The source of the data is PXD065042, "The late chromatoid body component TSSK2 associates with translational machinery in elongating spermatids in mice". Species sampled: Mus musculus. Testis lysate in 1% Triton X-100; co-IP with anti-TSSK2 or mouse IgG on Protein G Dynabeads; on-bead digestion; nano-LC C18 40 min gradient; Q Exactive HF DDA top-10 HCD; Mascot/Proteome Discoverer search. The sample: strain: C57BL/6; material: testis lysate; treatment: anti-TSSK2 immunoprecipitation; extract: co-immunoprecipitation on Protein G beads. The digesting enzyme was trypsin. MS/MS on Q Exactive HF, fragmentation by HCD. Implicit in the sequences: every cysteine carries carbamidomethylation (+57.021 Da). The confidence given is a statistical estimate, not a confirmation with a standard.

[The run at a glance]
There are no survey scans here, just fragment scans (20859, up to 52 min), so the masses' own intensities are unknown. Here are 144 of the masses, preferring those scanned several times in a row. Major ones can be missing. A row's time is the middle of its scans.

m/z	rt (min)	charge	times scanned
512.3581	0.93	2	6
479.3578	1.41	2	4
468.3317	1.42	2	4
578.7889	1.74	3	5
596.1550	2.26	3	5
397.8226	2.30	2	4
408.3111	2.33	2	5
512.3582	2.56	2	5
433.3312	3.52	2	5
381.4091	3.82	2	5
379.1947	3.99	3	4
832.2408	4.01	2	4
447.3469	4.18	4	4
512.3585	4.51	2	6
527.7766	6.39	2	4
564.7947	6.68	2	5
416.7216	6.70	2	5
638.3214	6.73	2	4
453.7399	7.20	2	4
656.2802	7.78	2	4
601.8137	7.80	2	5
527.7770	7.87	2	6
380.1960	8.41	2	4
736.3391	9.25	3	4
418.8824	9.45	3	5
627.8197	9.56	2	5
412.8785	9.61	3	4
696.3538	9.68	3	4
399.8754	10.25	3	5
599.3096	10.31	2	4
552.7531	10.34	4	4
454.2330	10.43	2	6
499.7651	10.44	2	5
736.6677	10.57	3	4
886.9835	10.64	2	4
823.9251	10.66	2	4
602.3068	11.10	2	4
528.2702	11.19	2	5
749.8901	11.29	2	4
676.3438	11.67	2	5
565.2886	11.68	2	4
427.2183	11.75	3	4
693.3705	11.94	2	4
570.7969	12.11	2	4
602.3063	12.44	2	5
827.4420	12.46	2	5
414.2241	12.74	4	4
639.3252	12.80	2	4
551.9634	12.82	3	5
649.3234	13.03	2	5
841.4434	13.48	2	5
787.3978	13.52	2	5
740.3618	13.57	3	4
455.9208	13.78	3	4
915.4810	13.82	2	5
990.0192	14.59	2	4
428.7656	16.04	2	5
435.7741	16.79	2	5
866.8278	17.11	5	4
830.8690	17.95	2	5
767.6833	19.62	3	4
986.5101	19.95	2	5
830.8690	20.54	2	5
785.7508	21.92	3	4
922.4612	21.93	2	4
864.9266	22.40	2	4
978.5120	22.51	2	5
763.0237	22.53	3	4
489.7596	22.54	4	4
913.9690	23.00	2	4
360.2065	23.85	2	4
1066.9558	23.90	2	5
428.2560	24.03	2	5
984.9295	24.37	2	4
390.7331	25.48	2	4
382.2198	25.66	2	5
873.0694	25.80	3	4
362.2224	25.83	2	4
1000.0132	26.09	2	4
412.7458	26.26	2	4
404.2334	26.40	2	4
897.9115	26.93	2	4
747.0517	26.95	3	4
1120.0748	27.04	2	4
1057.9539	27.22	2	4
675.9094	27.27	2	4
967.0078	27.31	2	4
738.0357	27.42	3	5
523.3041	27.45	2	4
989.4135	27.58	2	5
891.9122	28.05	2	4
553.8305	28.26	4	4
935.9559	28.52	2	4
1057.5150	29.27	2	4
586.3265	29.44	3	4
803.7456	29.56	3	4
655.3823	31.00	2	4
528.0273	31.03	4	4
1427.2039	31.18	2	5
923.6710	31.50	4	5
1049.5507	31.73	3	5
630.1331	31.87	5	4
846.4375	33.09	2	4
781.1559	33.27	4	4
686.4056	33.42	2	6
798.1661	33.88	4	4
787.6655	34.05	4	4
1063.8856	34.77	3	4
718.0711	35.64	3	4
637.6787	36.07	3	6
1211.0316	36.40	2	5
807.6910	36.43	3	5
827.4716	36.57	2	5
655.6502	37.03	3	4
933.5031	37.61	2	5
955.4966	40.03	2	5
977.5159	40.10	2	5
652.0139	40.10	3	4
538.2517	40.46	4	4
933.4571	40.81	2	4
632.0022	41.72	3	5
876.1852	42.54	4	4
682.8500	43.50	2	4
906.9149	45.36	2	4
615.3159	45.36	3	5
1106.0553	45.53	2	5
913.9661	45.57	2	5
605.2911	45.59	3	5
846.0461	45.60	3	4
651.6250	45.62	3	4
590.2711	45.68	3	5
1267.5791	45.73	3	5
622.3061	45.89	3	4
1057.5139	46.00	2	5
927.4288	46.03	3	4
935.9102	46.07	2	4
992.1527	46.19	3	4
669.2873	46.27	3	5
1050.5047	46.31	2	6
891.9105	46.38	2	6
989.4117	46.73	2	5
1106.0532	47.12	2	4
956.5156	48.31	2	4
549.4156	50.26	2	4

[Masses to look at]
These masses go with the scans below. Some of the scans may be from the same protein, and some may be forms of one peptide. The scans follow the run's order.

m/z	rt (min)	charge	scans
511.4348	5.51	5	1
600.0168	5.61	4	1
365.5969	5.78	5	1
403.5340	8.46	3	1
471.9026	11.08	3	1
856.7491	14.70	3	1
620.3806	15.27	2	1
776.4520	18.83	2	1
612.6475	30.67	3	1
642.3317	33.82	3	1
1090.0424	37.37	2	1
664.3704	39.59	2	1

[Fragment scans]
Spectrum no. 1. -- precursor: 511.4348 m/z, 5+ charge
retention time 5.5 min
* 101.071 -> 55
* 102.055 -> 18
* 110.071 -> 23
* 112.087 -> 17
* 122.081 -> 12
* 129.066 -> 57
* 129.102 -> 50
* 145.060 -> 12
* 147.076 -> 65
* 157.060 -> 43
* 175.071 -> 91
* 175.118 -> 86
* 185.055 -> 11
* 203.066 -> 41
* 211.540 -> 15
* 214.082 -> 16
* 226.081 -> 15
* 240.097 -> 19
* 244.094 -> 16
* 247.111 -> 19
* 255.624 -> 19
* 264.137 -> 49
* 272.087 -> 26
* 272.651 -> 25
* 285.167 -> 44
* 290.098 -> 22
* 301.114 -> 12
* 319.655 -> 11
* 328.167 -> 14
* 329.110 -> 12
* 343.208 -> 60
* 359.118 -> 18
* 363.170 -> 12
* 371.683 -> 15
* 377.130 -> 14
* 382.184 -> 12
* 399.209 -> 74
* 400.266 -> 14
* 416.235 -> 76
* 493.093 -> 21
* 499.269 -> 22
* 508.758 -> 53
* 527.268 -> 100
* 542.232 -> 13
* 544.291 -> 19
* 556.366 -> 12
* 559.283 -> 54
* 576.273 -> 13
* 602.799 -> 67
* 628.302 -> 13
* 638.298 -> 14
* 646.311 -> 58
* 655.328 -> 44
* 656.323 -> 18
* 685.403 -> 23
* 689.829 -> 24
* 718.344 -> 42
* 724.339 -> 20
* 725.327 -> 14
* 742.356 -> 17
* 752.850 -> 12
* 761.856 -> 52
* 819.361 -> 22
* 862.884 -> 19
Peak identities: immonium Q 101.071, immonium E 102.055, immonium R-NH3 112.087, int(SG) 145.060, int(SS-CO) 147.076, int(SS-H2O) 157.060, int(SS) 175.071, y1 175.118, int(SD-H2O) 185.055, int(SD) 203.066, b4-NH3 2+ 255.624, b4 2+ 264.137, int(SSD-H2O) 272.087, b2 285.167, int(SSD) 290.098, b5-NH3 2+ 319.655, b5 2+ 328.167, y5 2+ 343.208, b6-NH3 2+ 363.170, b6 2+ 371.683, int(SSSD) 377.130, b3-NH3 382.184, b3 399.209, y3 400.266, a4 499.269, y8 2+ 508.758, b4 527.268, y4 556.366, y9 2+ 559.283, y10 2+ 602.799, b5-NH3 638.298, y11 2+ 646.311, b5 655.328, y5 685.403, y12 2+ 689.829, y13 2+ 718.344, b6-NH3 725.327, b6 742.356, y14-H2O 2+ 752.850, y14 2+ 761.856, y16 2+ 862.884
Best hit: RQNQQSSSDSGSSSTSEDERPKR
Confidence: confident
Source protein: Serine/arginine repetitive matrix protein 1 (Srrm1, Q52KI8)

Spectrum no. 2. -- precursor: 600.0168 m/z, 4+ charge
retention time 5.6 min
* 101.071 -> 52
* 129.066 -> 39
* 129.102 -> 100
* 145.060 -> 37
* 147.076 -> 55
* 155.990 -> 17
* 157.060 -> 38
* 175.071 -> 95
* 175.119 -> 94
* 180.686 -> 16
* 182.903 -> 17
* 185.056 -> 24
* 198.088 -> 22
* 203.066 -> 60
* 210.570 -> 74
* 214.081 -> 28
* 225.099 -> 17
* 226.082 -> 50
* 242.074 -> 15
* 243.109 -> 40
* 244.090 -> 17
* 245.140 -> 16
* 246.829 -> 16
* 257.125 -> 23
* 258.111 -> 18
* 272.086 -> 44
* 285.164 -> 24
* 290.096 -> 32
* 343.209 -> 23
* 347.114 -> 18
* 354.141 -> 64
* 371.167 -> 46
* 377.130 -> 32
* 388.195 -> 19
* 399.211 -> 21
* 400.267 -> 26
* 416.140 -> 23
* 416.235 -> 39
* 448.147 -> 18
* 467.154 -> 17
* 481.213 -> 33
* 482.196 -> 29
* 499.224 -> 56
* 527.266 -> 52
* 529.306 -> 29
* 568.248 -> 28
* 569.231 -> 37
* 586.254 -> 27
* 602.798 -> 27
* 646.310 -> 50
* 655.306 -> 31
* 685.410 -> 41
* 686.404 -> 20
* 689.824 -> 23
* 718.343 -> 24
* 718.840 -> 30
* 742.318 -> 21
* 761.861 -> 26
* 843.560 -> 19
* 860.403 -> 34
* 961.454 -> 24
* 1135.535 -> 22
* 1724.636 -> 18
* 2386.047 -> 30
Relative to scan 1, this peptide measures about 156.10 Da lighter. The peaks in common include that scan's y3, y5, y5 2+, y10 2+, y11 2+, y12 2+, y13 2+ and y14 2+. Shifted by that mass: scan 1's b3 to 243.109 (b2 here), b4 to 371.167 (b3 here), b5 to 499.224 (b4 here), b6 to 586.254 (b5 here).
Peak identities: a1 101.071, y1 175.119, b2-H2O 225.099, b2-NH3 226.082, b2 243.109, int(SSD-H2O) 272.086, int(SSD) 290.096, y5 2+ 343.209, b3-NH3 354.141, b3 371.167, int(SSSD) 377.130, y3 400.267, b4-H2O 481.213, b4-NH3 482.196, b4 499.224, b5-H2O 568.248, b5-NH3 569.231, b5 586.254, y10 2+ 602.798, y11 2+ 646.310, y5 685.410, y12 2+ 689.824, y13 2+ 718.343, y13 2+ iso1 718.840, b7-H2O 742.318, y14 2+ 761.861
Best hit: QNQQSSSDSGSSSTSEDERPKR
Confidence: confident
Source protein: Serine/arginine repetitive matrix protein 1 (Srrm1, Q52KI8)

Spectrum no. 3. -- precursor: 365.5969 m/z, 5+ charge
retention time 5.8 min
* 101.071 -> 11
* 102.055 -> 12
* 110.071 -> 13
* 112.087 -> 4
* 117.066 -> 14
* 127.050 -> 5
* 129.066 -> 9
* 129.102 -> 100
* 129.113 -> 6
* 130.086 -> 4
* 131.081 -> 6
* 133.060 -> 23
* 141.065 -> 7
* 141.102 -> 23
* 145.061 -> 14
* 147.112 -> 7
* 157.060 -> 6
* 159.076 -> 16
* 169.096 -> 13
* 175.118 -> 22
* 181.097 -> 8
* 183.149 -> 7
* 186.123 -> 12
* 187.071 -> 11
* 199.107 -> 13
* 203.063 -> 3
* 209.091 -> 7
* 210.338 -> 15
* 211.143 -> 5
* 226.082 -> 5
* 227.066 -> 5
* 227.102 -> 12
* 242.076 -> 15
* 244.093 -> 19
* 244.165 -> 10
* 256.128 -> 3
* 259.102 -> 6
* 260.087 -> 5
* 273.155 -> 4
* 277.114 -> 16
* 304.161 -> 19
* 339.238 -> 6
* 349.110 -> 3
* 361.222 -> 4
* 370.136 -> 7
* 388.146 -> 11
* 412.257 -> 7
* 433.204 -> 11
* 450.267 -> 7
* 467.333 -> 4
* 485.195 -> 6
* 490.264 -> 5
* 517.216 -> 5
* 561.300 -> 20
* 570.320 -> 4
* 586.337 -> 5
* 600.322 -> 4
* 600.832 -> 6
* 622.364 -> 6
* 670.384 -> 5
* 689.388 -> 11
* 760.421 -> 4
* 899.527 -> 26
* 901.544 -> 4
Peak identities: immonium Q 101.071, immonium E 102.055, immonium R-NH3 112.087, a2 117.066, b2-H2O 127.050, immonium R 129.113, b2 145.061, y1 175.118, b3-H2O 242.076, int(PAS) 256.128, b3 260.087, int(SGK) 273.155, y2 304.161, int(KPL) 339.238, b4-H2O 370.136, b4 388.146, y3 433.204, y7 2+ 450.267, int(KPLK) 467.333, b5 485.195, y4 561.300, y10 2+ 586.337, y12 2+ 670.384, y5 689.388, y7 899.527
Best hit: GSDQPPASGKPLKKEER
Confidence: confident
Source protein: Dynein axonemal heavy chain 8 (Dnah8, Q91XQ0)

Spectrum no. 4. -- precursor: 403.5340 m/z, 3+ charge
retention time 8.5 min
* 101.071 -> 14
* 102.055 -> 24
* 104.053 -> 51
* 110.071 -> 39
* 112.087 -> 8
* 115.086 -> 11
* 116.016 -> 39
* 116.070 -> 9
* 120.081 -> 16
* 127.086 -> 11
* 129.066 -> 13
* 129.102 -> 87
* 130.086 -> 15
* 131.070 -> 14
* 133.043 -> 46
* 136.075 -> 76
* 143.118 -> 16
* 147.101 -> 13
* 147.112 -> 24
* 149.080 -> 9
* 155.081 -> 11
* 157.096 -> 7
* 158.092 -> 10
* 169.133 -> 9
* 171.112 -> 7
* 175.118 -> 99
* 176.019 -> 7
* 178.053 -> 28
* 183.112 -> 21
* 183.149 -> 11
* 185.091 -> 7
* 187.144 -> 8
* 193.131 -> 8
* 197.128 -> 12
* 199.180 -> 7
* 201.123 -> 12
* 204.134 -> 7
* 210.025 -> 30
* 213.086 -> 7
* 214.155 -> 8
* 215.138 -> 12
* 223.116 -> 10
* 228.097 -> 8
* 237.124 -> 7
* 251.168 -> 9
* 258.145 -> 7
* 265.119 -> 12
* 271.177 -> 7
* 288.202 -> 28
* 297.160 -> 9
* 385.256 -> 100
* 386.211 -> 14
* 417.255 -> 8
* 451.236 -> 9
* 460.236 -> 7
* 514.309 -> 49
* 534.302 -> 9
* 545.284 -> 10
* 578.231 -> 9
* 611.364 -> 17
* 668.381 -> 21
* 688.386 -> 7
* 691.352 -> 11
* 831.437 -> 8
Peak identities: immonium M 104.053, immonium R-NH3 112.087, y1-H2O 129.102, y1-NH3 130.086, immonium Y 136.075, y1 147.112, y4 417.255, y5 514.309, y6 611.364, y7 668.381, y8 831.437
Best hit: MGSTYGPPGGRK selected as M+1
Confidence: probable
Source protein: Dynein axonemal heavy chain 8 (Dnah8, Q91XQ0)

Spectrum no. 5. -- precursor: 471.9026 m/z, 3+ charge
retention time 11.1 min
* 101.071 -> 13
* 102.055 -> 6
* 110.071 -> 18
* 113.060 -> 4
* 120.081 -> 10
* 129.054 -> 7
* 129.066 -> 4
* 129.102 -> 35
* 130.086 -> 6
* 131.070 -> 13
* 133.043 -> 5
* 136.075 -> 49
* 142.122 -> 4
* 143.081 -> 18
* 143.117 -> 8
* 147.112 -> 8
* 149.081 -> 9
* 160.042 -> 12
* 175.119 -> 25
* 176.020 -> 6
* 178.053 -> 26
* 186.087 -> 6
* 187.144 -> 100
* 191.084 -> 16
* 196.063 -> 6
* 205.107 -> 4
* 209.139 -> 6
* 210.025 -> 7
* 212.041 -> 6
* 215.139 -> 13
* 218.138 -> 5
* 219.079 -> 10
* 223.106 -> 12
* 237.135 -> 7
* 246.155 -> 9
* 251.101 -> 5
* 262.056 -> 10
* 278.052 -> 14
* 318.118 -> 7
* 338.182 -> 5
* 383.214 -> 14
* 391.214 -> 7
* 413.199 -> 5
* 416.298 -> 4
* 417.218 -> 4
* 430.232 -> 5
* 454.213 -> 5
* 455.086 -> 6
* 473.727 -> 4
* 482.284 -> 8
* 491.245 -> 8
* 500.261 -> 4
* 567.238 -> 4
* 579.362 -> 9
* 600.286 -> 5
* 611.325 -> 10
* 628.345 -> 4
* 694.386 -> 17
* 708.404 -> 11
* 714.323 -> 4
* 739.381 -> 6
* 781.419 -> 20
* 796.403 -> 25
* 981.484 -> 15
Peak identities: immonium Q 101.071, immonium E 102.055, immonium H 110.071, y1 175.119, a2 187.144, b2 215.139, y2 246.155, y3 383.214, y4 482.284, y9 2+ 491.245, y11 2+ 600.286, y5 611.325, y6 739.381, y7 796.403, y9 981.484
Best hit: TISMGQGQEVHAR
Confidence: confident
Source protein: Dynein axonemal heavy chain 8 (Dnah8, Q91XQ0)

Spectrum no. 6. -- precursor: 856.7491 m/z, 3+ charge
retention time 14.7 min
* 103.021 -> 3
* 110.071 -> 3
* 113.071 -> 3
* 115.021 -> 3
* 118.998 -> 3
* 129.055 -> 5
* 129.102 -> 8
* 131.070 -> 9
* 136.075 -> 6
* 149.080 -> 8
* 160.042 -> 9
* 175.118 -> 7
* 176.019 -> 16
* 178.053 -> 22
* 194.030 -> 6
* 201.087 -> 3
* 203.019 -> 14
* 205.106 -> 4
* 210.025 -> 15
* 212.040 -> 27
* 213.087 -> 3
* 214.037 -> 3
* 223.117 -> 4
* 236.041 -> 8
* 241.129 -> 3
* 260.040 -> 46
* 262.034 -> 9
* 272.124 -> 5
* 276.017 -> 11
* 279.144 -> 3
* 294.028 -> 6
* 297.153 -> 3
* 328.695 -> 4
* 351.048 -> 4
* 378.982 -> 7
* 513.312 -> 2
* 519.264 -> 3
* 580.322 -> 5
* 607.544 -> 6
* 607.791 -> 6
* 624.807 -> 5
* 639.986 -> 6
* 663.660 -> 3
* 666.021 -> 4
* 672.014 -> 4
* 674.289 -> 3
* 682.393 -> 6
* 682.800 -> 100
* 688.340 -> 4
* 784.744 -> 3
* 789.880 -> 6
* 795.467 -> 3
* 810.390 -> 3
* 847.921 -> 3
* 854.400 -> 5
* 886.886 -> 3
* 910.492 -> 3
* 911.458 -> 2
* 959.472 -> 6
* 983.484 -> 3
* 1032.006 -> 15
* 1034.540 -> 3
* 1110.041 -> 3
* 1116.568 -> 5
Peak identities: immonium H 110.071, y1-H2O 129.102, immonium Y 136.075, b2 201.087, b3 272.124, y19 2+ 983.484, y20 2+ 1032.006
Best hit: EAAYAPPASGNQNHPGMYPVSGPKK
Confidence: possible
Source protein: Lipoma-preferred partner homolog (Lpp, Q8BFW7), if the peptide is right

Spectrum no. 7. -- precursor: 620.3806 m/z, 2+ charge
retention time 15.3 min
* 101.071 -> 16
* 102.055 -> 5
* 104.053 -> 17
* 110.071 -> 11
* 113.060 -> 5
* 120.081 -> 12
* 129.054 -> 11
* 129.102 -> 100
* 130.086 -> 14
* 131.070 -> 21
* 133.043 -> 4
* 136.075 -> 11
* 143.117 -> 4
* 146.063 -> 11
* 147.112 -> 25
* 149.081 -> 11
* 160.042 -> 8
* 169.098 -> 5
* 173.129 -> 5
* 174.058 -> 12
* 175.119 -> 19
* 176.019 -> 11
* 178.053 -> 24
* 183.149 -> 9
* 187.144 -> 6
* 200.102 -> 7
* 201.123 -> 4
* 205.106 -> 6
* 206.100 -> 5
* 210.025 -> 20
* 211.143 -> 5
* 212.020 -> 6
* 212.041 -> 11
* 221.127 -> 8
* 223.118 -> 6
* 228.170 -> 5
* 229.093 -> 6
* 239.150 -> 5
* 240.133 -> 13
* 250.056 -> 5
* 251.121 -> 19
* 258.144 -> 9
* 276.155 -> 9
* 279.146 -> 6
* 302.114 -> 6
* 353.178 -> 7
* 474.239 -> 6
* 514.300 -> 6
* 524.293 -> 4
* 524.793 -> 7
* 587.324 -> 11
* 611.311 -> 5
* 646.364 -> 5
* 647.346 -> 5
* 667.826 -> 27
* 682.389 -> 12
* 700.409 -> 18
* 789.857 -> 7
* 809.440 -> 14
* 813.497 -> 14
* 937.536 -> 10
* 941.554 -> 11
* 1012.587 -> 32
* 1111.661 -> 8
Peak identities: immonium Q 101.071, y1 175.119, b2-NH3 211.143, b2 228.170, y4 474.239, y5 587.324, y6 700.409, y7 813.497, y8 941.554, y9 1012.587, y10 1111.661
Best hit: KVAQILLNGQR
Confidence: confident
Source protein: Nuclear protein 2 (Nupr2, Q497P3)

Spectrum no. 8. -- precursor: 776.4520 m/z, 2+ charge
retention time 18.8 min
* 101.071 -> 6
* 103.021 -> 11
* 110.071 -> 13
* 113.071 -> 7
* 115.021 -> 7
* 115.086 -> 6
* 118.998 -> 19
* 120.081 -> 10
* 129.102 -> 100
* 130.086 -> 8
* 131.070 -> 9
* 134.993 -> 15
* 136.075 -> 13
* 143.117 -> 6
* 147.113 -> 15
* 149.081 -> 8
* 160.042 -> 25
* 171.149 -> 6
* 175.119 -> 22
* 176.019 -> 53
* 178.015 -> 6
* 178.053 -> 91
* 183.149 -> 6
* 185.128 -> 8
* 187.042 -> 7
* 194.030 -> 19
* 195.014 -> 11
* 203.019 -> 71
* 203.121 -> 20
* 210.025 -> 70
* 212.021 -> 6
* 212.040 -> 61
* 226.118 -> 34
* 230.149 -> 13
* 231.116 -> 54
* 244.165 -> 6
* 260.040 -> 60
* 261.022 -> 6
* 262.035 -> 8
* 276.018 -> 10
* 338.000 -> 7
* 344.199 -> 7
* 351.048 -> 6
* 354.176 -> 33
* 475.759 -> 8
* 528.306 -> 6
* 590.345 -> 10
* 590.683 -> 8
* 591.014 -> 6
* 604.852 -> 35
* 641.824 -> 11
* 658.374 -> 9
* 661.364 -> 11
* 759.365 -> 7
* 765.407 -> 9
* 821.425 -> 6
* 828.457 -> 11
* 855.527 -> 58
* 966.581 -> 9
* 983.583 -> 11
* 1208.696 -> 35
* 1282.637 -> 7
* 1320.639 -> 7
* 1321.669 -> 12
Peak identities: immonium Q 101.071, y1-H2O 129.102, y1-NH3 130.086, y1 147.113, a2 203.121, b2 231.116, b3 344.199, int(PQQ) 354.176, y11 2+ 604.852, int(PQQPPL) 661.364, y8 855.527, y9 983.583, y11 1208.696
Best hit: MVIPQQPPLTATKK
Confidence: probable
Source protein: Lipoma-preferred partner homolog (Lpp, Q8BFW7)

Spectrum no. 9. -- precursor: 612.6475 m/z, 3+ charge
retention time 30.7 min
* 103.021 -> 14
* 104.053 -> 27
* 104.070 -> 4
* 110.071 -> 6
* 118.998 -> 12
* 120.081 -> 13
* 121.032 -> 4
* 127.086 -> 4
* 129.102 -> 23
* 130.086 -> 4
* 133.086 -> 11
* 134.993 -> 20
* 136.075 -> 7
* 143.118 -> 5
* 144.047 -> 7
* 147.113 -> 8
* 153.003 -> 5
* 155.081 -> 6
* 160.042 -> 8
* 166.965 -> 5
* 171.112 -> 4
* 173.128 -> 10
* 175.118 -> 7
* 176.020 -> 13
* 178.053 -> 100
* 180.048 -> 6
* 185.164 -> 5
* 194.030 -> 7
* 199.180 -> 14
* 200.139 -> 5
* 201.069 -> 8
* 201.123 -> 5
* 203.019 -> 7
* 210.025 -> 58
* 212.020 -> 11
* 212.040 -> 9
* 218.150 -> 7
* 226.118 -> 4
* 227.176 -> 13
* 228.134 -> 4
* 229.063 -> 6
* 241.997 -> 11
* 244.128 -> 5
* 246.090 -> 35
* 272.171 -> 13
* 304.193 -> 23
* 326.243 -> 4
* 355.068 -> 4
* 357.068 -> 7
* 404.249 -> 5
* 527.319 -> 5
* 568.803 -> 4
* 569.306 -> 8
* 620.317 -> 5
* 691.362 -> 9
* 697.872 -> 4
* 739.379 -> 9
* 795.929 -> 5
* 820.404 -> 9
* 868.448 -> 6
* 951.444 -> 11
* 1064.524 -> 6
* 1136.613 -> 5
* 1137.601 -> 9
Peak identities: immonium M 104.053, y1-H2O 129.102, y1-NH3 130.086, y1 147.113, y2-H2O 200.139, y2-NH3 201.123, y2 218.150, b2-NH3 229.063, b2 246.090, y4 404.249, y7 691.362, y14 2+ 739.379, y15 2+ 795.929, y8 820.404, y9 951.444, y10 1064.524
Best hit: MNIGLDKLMEASESVAK
Confidence: confident
Source protein: Dynein axonemal heavy chain 8 (Dnah8, Q91XQ0)

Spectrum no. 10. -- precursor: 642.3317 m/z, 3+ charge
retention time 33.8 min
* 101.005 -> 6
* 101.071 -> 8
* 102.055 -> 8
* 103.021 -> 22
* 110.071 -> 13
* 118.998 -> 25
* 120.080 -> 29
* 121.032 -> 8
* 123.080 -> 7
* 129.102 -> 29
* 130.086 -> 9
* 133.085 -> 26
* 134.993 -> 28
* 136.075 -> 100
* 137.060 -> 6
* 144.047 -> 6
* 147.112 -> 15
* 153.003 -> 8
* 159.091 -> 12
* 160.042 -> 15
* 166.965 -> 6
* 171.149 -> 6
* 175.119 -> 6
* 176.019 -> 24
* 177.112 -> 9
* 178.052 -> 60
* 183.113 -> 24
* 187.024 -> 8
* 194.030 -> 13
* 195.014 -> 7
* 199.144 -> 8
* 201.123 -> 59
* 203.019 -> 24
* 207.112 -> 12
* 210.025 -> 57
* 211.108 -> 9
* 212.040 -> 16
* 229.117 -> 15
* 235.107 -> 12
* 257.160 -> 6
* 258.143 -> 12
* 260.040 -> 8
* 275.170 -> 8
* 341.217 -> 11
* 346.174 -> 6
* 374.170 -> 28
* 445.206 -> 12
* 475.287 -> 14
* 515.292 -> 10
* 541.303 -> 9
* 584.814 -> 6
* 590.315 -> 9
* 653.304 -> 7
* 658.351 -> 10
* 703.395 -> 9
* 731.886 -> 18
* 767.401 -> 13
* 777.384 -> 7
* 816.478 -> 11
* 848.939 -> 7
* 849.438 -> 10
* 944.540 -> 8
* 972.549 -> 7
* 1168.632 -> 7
Peak identities: immonium Q 101.071, a1 102.055, immonium H 110.071, immonium F 120.080, y1-H2O 129.102, y1-NH3 130.086, immonium Y 136.075, y1 147.112, a2 201.123, int(YA-CO) 207.112, b2-H2O 211.108, b2 229.117, int(YA) 235.107, y2-H2O 257.160, y2-NH3 258.143, y2 275.170, b3-H2O 374.170, b4-H2O 445.206, y4 475.287, y9 2+ 541.303, y10 2+ 584.814, y5 590.315, y11 2+ 658.351, y6 703.395, y12 2+ 731.886, y13 2+ 767.401, y7 816.478, y14 2+ 848.939, y14 2+ iso1 849.438, y8 944.540, y10 1168.632
Best hit: EVYAFFSHQLLDSLQK
Confidence: confident
Source protein: Dynein axonemal heavy chain 8 (Dnah8, Q91XQ0)

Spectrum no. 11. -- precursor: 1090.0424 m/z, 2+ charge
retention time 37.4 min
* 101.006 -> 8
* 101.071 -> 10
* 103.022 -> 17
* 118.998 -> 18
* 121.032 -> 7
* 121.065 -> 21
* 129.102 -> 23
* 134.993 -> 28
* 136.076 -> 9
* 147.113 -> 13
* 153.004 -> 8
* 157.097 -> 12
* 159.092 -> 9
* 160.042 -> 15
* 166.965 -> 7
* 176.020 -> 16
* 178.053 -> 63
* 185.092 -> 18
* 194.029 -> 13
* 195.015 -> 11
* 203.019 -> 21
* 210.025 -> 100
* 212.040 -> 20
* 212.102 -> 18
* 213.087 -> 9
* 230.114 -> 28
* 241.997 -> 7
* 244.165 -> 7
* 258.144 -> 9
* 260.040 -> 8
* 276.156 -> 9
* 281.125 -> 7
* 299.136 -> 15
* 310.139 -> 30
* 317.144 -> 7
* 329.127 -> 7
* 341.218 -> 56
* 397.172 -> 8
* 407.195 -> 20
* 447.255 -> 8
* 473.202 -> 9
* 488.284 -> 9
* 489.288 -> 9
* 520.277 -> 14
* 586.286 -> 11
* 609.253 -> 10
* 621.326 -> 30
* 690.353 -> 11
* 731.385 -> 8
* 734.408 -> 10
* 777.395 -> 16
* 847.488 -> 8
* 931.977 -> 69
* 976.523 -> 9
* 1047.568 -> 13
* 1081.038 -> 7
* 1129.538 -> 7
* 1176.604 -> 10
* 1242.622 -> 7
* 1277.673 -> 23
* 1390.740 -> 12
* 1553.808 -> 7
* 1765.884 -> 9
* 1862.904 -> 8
Peak identities: a1 101.071, y1-H2O 129.102, immonium Y 136.076, y1 147.113, b2-H2O 212.102, b2-NH3 213.087, b2 230.114, y2-H2O 258.144, y2 276.156, b3-H2O 299.136, int(PPD) 310.139, b3 317.144, b4-NH3 397.172, y3 407.195, int(PPDY) 473.202, y4 520.277, int(PPDYL) 586.286, b6-NH3 609.253, y5 621.326, y6 734.408, y13 2+ 777.395, y7 847.488, y16 2+ 931.977, y8 976.523, y9 1047.568, parent-H2O 2+ 1081.038, y10 1176.604, y11 1277.673, y12 1390.740, y13 1553.808, y15 1765.884, y16 1862.904
Best hit: QTSPPDYLTEAELITLMEK
Confidence: confident
Source protein: DNA topoisomerase 3-beta-1 (Top3b, Q9Z321)

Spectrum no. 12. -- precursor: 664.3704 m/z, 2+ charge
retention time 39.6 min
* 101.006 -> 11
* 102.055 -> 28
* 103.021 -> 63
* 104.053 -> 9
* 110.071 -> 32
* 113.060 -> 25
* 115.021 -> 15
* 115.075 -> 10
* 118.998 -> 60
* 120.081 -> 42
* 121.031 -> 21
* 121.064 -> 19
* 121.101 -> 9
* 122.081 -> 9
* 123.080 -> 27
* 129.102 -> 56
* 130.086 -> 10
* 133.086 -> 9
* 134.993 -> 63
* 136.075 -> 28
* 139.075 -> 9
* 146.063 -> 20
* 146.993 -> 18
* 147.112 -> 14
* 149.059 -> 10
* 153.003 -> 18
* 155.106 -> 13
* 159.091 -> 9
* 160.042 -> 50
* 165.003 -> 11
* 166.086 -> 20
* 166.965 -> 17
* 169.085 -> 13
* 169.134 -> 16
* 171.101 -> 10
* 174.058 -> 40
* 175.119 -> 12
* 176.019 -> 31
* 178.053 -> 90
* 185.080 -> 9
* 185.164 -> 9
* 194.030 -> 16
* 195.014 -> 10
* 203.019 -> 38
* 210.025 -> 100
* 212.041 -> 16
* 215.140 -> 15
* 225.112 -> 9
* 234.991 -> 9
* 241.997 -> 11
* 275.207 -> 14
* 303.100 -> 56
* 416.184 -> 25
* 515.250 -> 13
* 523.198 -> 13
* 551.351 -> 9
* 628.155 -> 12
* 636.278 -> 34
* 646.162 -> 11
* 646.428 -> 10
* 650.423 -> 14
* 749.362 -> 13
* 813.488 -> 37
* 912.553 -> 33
Peak identities: immonium E 102.055, immonium M 104.053, y1-H2O 129.102, y1-NH3 130.086, immonium Y 136.075, a1 146.063, y1 147.112, b1 174.058, y2 275.207, b2 303.100, b3 416.184, b4 515.250, y4 551.351, y5 650.423, y6 813.488, y7 912.553
Best hit: [+42.0106]-MEIVYVYLKK
Confidence: confident
Source protein: Dynein axonemal intermediate chain 2 (Dnai2, A2AC93)

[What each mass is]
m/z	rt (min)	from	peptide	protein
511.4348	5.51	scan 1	RQNQQSSSDSGSSSTSEDERPKR	Srrm1
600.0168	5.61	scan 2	QNQQSSSDSGSSSTSEDERPKR	Srrm1
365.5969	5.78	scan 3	GSDQPPASGKPLKKEER	Dnah8
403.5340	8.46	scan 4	MGSTYGPPGGRK selected as M+1	Dnah8
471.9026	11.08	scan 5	TISMGQGQEVHAR	Dnah8
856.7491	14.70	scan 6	EAAYAPPASGNQNHPGMYPVSGPKK (uncertain)	Lpp, if the peptide is right
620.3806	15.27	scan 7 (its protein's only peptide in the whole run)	KVAQILLNGQR	Nupr2 (rests on one peptide)
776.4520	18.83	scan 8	MVIPQQPPLTATKK	Lpp
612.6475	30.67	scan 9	MNIGLDKLMEASESVAK	Dnah8
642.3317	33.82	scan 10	EVYAFFSHQLLDSLQK	Dnah8
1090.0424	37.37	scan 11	QTSPPDYLTEAELITLMEK	Top3b
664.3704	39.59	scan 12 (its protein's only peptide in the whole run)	[+42.0106]-MEIVYVYLKK	Dnai2 (rests on one peptide)

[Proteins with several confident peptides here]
- Scans 1 and 2: 2 peptides of Serine/arginine repetitive matrix protein 1 (Srrm1, Q52KI8). These scans cover residues 485-507 of its 946 residues.
- Scans 3, 4, 5, 9 and 10: 5 peptides of Dynein axonemal heavy chain 8 (Dnah8, Q91XQ0). These scans cover residues 1080-1095, 1183-1199, 2747-2758, 3308-3324 and 4178-4190 of its 4731 residues.